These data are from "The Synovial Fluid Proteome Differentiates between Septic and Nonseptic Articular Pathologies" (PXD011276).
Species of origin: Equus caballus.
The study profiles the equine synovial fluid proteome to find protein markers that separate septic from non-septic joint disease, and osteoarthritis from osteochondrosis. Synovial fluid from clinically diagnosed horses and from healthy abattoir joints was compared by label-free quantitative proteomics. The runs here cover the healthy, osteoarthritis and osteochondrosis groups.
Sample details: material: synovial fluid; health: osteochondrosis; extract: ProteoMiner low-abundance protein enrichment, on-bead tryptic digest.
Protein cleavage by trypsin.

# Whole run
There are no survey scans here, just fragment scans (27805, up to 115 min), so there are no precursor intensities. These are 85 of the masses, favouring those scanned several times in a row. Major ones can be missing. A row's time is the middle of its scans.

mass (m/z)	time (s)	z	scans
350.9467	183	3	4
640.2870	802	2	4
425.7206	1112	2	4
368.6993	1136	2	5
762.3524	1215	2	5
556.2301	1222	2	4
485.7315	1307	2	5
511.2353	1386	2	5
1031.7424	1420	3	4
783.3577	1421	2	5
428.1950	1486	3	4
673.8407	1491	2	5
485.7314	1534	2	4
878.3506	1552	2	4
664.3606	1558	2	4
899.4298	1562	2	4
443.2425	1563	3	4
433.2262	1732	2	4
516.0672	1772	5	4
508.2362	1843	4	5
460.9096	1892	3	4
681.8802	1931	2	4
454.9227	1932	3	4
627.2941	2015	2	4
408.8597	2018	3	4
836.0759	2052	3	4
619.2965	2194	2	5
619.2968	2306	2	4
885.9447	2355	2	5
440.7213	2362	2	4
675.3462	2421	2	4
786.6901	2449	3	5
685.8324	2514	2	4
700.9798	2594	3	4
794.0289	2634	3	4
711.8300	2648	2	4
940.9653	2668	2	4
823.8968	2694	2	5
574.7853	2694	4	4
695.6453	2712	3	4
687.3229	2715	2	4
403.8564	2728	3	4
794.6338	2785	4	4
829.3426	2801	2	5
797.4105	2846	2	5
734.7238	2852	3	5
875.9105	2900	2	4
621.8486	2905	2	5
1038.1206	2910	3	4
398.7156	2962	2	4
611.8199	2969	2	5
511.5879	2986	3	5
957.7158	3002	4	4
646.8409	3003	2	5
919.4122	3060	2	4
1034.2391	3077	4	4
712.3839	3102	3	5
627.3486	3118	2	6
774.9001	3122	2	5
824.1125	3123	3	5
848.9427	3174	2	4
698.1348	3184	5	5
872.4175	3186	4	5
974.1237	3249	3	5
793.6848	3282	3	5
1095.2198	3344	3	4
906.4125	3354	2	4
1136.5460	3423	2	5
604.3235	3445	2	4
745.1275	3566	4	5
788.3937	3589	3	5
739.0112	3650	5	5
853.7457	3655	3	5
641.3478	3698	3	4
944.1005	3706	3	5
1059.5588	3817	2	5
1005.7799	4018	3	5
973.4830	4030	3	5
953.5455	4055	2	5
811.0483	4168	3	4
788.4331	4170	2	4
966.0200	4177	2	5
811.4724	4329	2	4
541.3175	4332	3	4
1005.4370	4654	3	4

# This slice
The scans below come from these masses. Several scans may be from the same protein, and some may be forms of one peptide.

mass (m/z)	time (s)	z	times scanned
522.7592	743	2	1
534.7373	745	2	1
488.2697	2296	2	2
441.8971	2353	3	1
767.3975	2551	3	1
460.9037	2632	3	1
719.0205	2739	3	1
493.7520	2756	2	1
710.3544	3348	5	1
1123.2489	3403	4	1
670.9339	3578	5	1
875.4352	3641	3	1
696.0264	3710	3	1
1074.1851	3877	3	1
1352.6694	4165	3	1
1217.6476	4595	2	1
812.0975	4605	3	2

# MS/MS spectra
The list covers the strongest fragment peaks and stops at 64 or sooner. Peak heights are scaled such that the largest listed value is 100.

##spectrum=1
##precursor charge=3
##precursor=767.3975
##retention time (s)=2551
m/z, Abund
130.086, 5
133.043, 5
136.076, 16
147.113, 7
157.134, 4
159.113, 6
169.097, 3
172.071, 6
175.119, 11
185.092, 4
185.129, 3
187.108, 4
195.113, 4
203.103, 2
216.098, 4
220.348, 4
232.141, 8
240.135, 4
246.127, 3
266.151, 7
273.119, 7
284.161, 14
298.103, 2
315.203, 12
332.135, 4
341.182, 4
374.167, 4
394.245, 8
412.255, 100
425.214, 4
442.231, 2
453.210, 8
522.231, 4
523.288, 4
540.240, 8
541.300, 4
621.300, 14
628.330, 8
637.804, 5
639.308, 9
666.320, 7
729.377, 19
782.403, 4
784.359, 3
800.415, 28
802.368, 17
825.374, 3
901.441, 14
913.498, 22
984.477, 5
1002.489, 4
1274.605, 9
Rank 1: SDIHSVYVTTNGIIATSEPPAK - firm
Source protein: Nidogen-1 (NID1, F6XH19)
Peaks accounted for:
412.255	y4
800.415	y8
913.498	y9
729.377	y7
802.368	b7
136.076	Imm-Y
621.300	b6-H2O
901.441	b8
315.203	y3
1274.605	b12
639.308	b6
628.330	y6
453.210	b4
394.245	y4-H2O
540.240	b5
147.113	y1
273.119	internal-TNG
266.151	internal-PPA
159.113	internal-SV-CO
172.071	internal-NG
984.477	b9-H2O
130.086	y1-NH3
637.804	b12^2
523.288	y5-H2O
216.098	internal-TN
425.214	a4
187.108	internal-SV
185.092	internal-TT-H2O
522.231	b5-H2O
782.403	y8-H2O
157.134	internal-IA-CO
541.300	y5
374.167	internal-TTNG
1002.489	b9
195.113	internal-PP
784.359	b7-H2O
185.129	internal-IA
169.097	internal-PA
203.103	internal-TT

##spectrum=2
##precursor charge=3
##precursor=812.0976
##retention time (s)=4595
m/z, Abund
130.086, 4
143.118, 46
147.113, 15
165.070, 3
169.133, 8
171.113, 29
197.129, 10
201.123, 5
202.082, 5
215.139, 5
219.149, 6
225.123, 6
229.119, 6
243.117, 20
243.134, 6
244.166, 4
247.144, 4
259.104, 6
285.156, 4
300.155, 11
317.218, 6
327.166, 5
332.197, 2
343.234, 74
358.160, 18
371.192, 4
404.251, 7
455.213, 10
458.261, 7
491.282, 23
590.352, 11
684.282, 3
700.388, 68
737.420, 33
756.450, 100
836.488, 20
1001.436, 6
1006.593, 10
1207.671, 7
Rank 1: GIEAGSEDLEILSNGLVFVSSGLK - firm
Source protein: Paraoxonase (PON1, A0A9L0T0M3)
Peaks accounted for:
143.118	a2
737.420	y7
171.113	b2
491.282	y5
836.488	y8
358.160	internal-EDL
147.113	y1
300.155	b3
590.352	y6
1006.593	y10
404.251	y4
1207.671	y12
259.104	internal-SNG
317.218	y3
1001.436	b10
130.086	y1-NH3
285.156	internal-NGL
371.192	b4

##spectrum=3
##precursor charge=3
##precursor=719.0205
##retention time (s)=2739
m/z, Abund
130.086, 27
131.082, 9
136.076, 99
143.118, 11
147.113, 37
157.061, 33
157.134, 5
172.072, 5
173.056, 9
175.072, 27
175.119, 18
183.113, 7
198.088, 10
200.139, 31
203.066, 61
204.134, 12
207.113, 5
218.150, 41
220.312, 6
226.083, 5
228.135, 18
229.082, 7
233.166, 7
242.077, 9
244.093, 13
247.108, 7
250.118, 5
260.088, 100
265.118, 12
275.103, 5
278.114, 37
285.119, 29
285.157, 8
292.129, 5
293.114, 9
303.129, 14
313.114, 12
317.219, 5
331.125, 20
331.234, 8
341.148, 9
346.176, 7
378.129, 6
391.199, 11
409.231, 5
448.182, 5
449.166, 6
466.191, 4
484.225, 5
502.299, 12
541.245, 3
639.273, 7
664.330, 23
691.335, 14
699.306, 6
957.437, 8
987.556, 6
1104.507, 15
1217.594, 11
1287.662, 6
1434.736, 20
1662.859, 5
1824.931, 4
Rank 1: SDGAYNIFANDRESIGNLAK - firm
Source protein: Nidogen-1 (NID1, F6XH19)
Peaks accounted for:
260.088	b3
136.076	Imm-Y
203.066	b2
218.150	y2
278.114	internal-YN
147.113	y1
200.139	y2-H2O
175.072	a2
130.086	y1-NH3
331.125	b4
1434.736	y13
228.135	internal-NI
303.129	a4
244.093	internal-DGA
313.114	b4-H2O
502.299	y5
391.199	internal-YNI
173.056	internal-DG
242.077	b3-H2O
285.157	internal-IGN
331.234	y3
1287.662	y12
987.556	y9
172.072	internal-GN
292.129	internal-GAY
448.182	internal-FAND
250.118	internal-YN-CO
1824.931	y16

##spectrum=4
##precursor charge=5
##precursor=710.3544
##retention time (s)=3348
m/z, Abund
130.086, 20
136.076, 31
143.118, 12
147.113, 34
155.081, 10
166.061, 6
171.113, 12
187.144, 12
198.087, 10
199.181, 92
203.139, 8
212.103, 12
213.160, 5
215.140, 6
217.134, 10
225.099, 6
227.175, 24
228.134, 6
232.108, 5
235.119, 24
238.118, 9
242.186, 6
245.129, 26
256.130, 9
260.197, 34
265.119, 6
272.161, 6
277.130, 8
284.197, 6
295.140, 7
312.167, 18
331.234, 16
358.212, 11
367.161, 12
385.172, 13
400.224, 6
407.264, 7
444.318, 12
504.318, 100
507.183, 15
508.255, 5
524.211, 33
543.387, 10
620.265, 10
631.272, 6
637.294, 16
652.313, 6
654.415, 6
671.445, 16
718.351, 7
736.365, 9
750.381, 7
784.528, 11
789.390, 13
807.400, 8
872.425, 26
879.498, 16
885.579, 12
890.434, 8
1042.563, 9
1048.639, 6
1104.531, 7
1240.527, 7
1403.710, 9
Rank 1: (cam)-LLPNMNDIVAVGPEHFYATNDHYFLDPFLK - speculative
Source protein: Paraoxonase (PON1, A0A9L0T0M3), if the peptide is right
Peaks accounted for:
504.318	y4
147.113	y1
260.197	y2
136.076	Imm-Y
872.425	y14^2
130.086	y1-NH3
879.498	y7
171.113	b1
143.118	a1
358.212	internal-PFL
1042.563	y8
407.264	y3
284.197	b2
242.186	y2-H2O
228.134	internal-AVG

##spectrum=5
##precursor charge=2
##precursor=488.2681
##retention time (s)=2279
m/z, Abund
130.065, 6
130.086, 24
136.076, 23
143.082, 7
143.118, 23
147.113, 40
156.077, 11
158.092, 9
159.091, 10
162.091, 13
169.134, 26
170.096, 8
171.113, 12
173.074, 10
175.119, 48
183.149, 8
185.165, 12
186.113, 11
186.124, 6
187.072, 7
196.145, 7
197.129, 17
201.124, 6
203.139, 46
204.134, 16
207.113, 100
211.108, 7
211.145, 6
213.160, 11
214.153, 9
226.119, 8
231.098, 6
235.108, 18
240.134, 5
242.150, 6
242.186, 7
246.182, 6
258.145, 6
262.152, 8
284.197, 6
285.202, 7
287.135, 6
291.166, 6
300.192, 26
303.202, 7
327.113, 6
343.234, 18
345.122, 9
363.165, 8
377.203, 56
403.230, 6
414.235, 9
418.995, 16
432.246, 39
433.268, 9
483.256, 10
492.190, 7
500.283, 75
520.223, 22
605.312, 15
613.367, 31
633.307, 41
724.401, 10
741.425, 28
Rank 1: SFQLPVER - firm
Source protein: Nidogen-1 (NID1, F6XH19)
Peaks accounted for:
207.113	a2
500.283	y4
175.119	y1
613.367	y5
741.425	y6
235.108	b2
483.256	y4-NH3
724.401	y6-NH3
158.092	y1-NH3
363.165	b3
403.230	y3
287.135	y2-NH3

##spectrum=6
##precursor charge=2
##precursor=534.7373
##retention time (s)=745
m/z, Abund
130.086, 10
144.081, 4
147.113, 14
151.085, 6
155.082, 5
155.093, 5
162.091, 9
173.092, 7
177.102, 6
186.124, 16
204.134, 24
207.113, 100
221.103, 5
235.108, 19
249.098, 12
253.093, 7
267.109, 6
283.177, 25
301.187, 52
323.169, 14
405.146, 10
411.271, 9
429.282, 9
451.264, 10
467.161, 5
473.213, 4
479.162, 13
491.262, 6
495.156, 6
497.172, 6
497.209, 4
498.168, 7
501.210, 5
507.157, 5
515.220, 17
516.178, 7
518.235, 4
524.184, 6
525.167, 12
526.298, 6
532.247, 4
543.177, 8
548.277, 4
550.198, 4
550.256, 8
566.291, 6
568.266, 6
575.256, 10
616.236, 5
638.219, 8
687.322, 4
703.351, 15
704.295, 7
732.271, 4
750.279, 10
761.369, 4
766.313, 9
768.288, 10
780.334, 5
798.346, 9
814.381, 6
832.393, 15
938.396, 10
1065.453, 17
Rank 1: SFEHDKPGK plus an aluminium ion in place of three protons (+23.958 Da), site not determined - good
Source protein: Paraoxonase (PON1, A0A9L0T0M3)
Peaks accounted for:
207.113	a2
301.187	y3
283.177	y3-H2O
204.134	y2
235.108	b2
186.124	y2-H2O
147.113	y1
525.167	b4
768.288	b6
750.279	b6-H2O
130.086	y1-NH3
411.271	y4-H2O
429.282	y4
497.172	a4
526.298	y5-H2O
507.157	b4-H2O

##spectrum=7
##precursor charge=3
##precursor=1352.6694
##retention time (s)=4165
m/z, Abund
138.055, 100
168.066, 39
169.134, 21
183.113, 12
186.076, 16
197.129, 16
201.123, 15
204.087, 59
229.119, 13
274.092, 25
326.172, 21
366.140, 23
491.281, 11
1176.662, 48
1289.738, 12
Rank 1: EVEPVEPQNC(cam)HLVEGLGYGSEDIDVLPSGLAFISSGLK with an M+1 precursor - tentative; else EVEPVEPQN(deam)C(cam)HLVEGLGYGSEDIDVLPSGLAFISSGLK - speculative
Source protein: a variant or close relative of Paraoxonase (PON1, A0A9L0T0M3), if the peptide is right
Peaks accounted for (top candidate):
1176.662	y12
326.172	internal-VEP
201.123	a2
229.119	b2
1289.738	y13
491.281	y5

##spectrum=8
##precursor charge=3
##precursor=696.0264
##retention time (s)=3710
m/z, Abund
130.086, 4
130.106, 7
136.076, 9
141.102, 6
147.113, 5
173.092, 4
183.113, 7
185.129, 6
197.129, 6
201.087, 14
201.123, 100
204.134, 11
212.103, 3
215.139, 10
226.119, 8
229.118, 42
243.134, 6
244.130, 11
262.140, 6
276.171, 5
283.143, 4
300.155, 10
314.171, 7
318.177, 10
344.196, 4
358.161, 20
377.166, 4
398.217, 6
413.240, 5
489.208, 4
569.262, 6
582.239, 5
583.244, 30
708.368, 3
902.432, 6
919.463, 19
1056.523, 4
Rank 1: DLEIAEVLFHPNYNINGK - good
Source protein: Complement factor B (CFB, A0A3Q2IDD2)
Peaks accounted for:
201.123	a2
229.118	b2
358.161	b3
919.463	y8
201.087	internal-AE
204.134	y2
300.155	internal-AEV
318.177	y3
215.139	internal-LE-CO
136.076	Imm-Y
314.171	internal-EIA
243.134	internal-LE
185.129	internal-IA
398.217	internal-LFH
902.432	y8-NH3
413.240	internal-IAEV
147.113	y1
130.086	y1-NH3
173.092	internal-AE-CO
489.208	internal-PNYN
1056.523	y9
212.103	internal-PN
708.368	y6

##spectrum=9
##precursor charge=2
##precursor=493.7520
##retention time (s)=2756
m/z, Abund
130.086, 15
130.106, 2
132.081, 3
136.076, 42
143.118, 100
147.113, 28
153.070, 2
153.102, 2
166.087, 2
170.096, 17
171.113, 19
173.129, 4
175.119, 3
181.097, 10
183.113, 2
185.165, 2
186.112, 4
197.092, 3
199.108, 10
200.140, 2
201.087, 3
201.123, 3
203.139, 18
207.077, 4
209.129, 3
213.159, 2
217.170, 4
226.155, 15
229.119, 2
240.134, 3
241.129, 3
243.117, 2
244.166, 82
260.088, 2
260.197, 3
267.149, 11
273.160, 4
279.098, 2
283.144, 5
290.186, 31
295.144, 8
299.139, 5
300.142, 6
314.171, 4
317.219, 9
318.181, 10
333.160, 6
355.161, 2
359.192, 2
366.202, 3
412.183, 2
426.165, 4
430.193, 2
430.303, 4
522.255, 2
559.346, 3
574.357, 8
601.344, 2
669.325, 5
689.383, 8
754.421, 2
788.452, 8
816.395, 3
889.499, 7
Rank 1: (cam)-IFFYDPK - good
Source protein: Paraoxonase (PON1, A0A9L0T0M3)
Peaks accounted for:
143.118	a1
244.166	y2
136.076	Imm-Y
290.186	a2
147.113	y1
171.113	b1
226.155	y2-H2O
130.086	y1-NH3
267.149	internal-FF-CO
318.181	b2
295.144	internal-FF
669.325	y5
426.165	internal-FYD
816.395	y6
522.255	y4
279.098	internal-YD
359.192	y3

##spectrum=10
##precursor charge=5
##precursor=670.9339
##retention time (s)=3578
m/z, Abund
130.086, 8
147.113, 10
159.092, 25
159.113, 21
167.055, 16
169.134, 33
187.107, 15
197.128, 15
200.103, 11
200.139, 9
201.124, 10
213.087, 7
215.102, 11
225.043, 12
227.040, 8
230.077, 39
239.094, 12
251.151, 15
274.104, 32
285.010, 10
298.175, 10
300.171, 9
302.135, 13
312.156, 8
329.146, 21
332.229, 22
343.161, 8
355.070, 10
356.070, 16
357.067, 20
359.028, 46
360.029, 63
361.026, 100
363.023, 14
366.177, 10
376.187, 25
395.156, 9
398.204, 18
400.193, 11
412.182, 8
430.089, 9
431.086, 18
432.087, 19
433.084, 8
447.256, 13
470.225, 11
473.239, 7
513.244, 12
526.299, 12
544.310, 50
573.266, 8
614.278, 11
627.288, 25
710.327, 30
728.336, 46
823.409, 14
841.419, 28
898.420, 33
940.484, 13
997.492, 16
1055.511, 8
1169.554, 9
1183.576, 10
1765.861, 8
Rank 1: HLDFNTLVDNISVDPVTGDLWVGC(cam)HPN(deam)GKK with an M+2 precursor - good
Source protein: Paraoxonase (PON1, A0A9L0T0M3)
Peaks accounted for:
544.310	y5
728.336	b6
898.420	y8
274.104	internal-TGD
710.327	b6-H2O
841.419	b7
376.187	internal-LDF
159.092	Imm-W
627.288	b5
332.229	y3
329.146	internal-VDN
398.204	internal-PN(deam)GK
997.492	y9
251.151	b2
823.409	b7-H2O
940.484	b8
447.256	y4
302.135	internal-SVD
513.244	b4
470.225	internal-PVTGD
147.113	y1
366.177	b3
1183.576	y10
298.175	internal-PVT
1169.554	b10
1765.861	y16
1055.511	b9
130.086	y1-NH3
343.161	internal-DNI
312.156	internal-VDP

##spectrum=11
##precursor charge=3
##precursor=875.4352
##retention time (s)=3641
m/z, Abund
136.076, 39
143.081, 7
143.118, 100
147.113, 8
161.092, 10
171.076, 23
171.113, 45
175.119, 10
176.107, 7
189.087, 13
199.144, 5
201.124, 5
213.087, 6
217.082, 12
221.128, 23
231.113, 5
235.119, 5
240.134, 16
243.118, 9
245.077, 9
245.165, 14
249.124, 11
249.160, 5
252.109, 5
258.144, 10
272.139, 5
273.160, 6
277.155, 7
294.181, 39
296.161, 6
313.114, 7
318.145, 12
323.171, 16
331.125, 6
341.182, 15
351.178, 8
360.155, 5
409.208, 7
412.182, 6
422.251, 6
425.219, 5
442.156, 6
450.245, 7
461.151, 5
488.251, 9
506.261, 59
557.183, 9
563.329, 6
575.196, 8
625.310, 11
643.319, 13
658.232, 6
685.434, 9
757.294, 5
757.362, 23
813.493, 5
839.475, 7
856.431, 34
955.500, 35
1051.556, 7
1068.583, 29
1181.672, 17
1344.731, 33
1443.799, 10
Rank 1: GISTFTDEDNTVYLLVVNHPDFK - firm
Source protein: Paraoxonase (PON1, A0A9L0T0M3)
Peaks accounted for:
143.118	a2
506.261	b5
171.113	b2
136.076	Imm-Y
294.181	y2
955.500	y8
856.431	y7
1344.731	y11
1068.583	y9
171.076	internal-ST-H2O
757.362	y6
221.128	internal-TF-CO
1181.672	y10
240.134	b3-H2O
341.182	b4-H2O
189.087	internal-ST
643.319	y5
217.082	internal-TD
625.310	y5-H2O
249.124	internal-TF
258.144	b3
161.092	internal-ST-CO
1443.799	y12
245.077	internal-DE
488.251	b5-H2O
351.178	internal-VNH
147.113	y1
277.155	y2-NH3
409.208	y3
450.245	internal-VVNH
1051.556	y9-NH3
313.114	internal-DNT-H2O
331.125	internal-DNT
213.087	internal-PD
235.119	internal-HP
252.109	internal-NH
461.151	internal-TDED
231.113	internal-TF-H2O
199.144	internal-VV
360.155	internal-PDF
201.124	internal-IS

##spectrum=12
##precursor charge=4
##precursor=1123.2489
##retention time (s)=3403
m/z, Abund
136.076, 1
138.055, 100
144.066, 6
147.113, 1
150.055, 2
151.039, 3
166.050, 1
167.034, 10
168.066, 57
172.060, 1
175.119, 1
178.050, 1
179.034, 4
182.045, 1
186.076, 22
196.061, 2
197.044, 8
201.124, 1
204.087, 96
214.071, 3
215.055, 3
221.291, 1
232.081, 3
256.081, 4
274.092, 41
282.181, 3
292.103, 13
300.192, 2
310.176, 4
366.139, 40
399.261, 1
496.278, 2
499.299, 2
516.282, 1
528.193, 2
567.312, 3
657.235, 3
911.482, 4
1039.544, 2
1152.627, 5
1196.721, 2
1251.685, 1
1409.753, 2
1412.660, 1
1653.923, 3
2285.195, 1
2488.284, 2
Rank 1: VTVVYAEN(HexNAc4Hex5NeuAc2)GTVLQGSTVASVYK - good
Source protein: Paraoxonase (PON1, A0A9L0T0M3)
Peaks accounted for:
138.055	HexNAc fragment
204.087	HexNAc
168.066	HexNAc-2H2O
274.092	NeuAc-H2O
366.139	HexHexNAc
186.076	HexNAc-H2O
292.103	NeuAc
144.066	HexNAc fragment
1152.627	y11
911.482	y9
310.176	y2
567.312	y5
282.181	b3-H2O
657.235	HexHexNAcNeuAc
2488.284	Y1
496.278	y4
1039.544	y10
528.193	Hex2HexNAc
1409.753	y14
300.192	b3
201.124	b2
1251.685	y12
399.261	b4
136.076	Imm-Y
2285.195	Y0
147.113	y1

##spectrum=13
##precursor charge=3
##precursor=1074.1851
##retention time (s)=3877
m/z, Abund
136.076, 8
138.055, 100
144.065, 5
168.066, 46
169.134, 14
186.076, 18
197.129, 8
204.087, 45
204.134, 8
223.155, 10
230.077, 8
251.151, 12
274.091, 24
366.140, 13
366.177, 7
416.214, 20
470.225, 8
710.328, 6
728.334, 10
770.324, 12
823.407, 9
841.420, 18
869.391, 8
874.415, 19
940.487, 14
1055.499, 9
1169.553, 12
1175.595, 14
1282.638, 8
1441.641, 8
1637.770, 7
Rank 1: HLDFNTLVDNISVDPVTGDLWVGC(cam)HPN(deam)GK - good
Source protein: Paraoxonase (PON1, A0A9L0T0M3)
Peaks accounted for:
416.214	y4
841.420	b7
940.487	b8
1169.553	b10
770.324	y7
251.151	b2
728.334	b6
223.155	a2
823.407	b7-H2O
204.134	y2
1441.641	y13
470.225	internal-PVTGD
869.391	y8
1282.638	b11
366.177	b3
1637.770	y15
710.328	b6-H2O

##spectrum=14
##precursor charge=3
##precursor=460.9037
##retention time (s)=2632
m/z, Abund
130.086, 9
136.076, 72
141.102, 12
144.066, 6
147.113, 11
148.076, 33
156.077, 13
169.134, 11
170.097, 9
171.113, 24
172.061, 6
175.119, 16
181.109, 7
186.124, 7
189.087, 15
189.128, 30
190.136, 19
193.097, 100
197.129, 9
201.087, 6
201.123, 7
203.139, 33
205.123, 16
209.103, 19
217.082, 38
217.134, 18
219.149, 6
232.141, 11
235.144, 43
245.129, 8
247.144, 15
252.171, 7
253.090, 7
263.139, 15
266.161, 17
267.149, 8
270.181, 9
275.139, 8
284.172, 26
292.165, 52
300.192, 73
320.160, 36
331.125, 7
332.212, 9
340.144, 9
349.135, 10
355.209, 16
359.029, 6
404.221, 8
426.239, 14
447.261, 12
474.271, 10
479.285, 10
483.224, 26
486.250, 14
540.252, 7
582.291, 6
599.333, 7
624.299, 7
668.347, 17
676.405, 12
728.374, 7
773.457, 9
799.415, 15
Rank 1: (cam)-YVYVAELMAHK - fair
Source protein: Paraoxonase (PON1, A0A9L0T0M3), if the peptide is right
Peaks accounted for:
193.097	a1
136.076	Imm-Y
292.165	a2
320.160	b2
483.224	b3
284.172	y2
266.161	y2-H2O
355.209	y3
799.415	y7
486.250	y4
147.113	y1
130.086	y1-NH3
340.144	internal-MAH
267.149	y2-NH3
599.333	y5
728.374	y6
582.291	b4

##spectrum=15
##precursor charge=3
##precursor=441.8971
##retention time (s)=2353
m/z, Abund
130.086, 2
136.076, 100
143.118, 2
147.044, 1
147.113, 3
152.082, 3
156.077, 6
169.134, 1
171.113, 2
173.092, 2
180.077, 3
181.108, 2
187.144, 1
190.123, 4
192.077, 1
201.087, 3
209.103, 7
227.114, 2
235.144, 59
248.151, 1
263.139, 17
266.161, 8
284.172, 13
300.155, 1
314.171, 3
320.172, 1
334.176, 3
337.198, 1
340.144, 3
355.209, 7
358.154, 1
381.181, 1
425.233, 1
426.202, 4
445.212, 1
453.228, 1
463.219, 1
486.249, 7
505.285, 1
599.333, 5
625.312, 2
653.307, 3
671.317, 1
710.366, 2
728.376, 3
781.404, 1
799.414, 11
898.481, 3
Rank 1: YVYVAELMAHK - firm
Source protein: Paraoxonase (PON1, A0A9L0T0M3)
Peaks accounted for:
136.076	Imm-Y
235.144	a2
263.139	b2
284.172	y2
799.414	y7
266.161	y2-H2O
355.209	y3
209.103	internal-AH
486.249	y4
599.333	y5
426.202	b3
728.376	y6
340.144	internal-MAH
201.087	internal-AE
147.113	y1
898.481	y8
314.171	internal-AEL
334.176	internal-YVA
710.366	y6-H2O
143.118	internal-VA-CO
130.086	y1-NH3
181.108	internal-AH-CO
171.113	internal-VA
173.092	internal-AE-CO
781.404	y7-H2O
337.198	y3-H2O
300.155	internal-VAE
453.228	internal-LMAH
445.212	internal-AELM
463.219	internal-YVAE

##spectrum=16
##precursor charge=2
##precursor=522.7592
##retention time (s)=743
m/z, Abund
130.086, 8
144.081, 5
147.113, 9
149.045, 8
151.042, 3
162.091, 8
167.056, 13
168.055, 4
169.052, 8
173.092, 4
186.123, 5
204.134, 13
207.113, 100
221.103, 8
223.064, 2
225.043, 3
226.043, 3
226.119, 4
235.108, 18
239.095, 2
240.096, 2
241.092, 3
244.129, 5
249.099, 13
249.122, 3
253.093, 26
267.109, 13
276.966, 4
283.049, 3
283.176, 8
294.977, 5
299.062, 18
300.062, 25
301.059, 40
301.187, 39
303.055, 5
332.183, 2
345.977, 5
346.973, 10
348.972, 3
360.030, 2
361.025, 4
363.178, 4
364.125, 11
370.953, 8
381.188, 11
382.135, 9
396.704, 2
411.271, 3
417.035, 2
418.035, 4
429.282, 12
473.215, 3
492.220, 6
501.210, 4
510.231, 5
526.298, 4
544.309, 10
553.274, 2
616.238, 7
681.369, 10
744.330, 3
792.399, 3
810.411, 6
Compared with scan 6, the neutral mass is about 23.96 Da lighter. Shared peaks include scan 6's b2, y1, y2, y3 and y4. Shifted by that mass: scan 6's b4 to 501.210, b6 to 744.330.
Rank 1: SFEHDKPGK - firm
Source protein: Paraoxonase (PON1, A0A9L0T0M3)
Peaks accounted for:
207.113	a2
301.187	y3
253.093	internal-HD
235.108	b2
249.099	internal-EH-H2O
267.109	internal-EH
204.134	y2
429.282	y4
364.125	internal-EHD-H2O
381.188	internal-HDK
544.309	y5
681.369	y6
147.113	y1
382.135	internal-EHD
283.176	y3-H2O
130.086	y1-NH3
616.238	b5
810.411	y7
186.123	y2-H2O
510.231	internal-EHDK
244.129	internal-DK
526.298	y5-H2O
501.210	b4
411.271	y4-H2O
744.330	b6
792.399	y7-H2O
473.215	a4
396.704	y7-H2O^2
332.183	y6-H2O^2

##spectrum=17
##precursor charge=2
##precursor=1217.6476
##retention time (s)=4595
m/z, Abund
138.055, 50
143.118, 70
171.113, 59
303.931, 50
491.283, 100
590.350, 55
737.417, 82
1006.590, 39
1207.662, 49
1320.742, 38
Same neutral mass as scan 2, in a different charge state and at about the same time. The peaks in common include scan 2's b2, y5, y6, y7, y10 and y12.
Rank 1: GIEAGSEDLEILSNGLVFVSSGLK - good
Source protein: Paraoxonase (PON1, A0A9L0T0M3)
Peaks accounted for:
491.283	y5
737.417	y7
143.118	a2
171.113	b2
590.350	y6
1207.662	y12
1006.590	y10
1320.742	y13

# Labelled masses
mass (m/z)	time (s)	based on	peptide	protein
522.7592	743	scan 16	SFEHDKPGK	PON1
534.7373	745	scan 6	SFEHDKPGK + an aluminium ion in place of three protons (+23.958 Da) (site open)	PON1
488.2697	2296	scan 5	SFQLPVER	NID1
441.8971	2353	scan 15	YVYVAELMAHK	PON1
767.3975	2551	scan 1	SDIHSVYVTTNGIIATSEPPAK	NID1
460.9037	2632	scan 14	(cam)-YVYVAELMAHK (uncertain)	PON1, if the peptide is right
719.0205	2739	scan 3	SDGAYNIFANDRESIGNLAK	NID1
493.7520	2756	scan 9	(cam)-IFFYDPK	PON1
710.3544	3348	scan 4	(cam)-LLPNMNDIVAVGPEHFYATNDHYFLDPFLK (only a guess)	PON1, if the peptide is right
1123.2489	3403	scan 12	VTVVYAEN(HexNAc4Hex5NeuAc2)GTVLQGSTVASVYK	PON1
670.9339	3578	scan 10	HLDFNTLVDNISVDPVTGDLWVGC(cam)HPN(deam)GKK with an M+2 precursor	PON1
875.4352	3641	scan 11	GISTFTDEDNTVYLLVVNHPDFK	PON1
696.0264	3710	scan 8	DLEIAEVLFHPNYNINGK	CFB
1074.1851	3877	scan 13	HLDFNTLVDNISVDPVTGDLWVGC(cam)HPN(deam)GK	PON1
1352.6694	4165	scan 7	EVEPVEPQNC(cam)HLVEGLGYGSEDIDVLPSGLAFISSGLK with an M+1 precursor (only a guess)	a variant or close relative of PON1, if the peptide is right
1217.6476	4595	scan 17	GIEAGSEDLEILSNGLVFVSSGLK	PON1
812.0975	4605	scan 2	GIEAGSEDLEILSNGLVFVSSGLK	PON1

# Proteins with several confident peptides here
- Scans 1, 3 and 5: 3 peptides of Nidogen-1 (NID1, F6XH19). These scans cover residues 91-112, 254-273 and 371-378 of its 1266 residues.
- Scans 2, 6, 9, 10, 11, 12, 13, 15, 16 and 17: 8 peptides of Paraoxonase (PON1, A0A9L0T0M3). These scans cover residues 47-70, 76-84, 116-138, 234-244, 261-297 and 317-338 of its 355 residues. Scans 4, 7 and 14 may belong here too.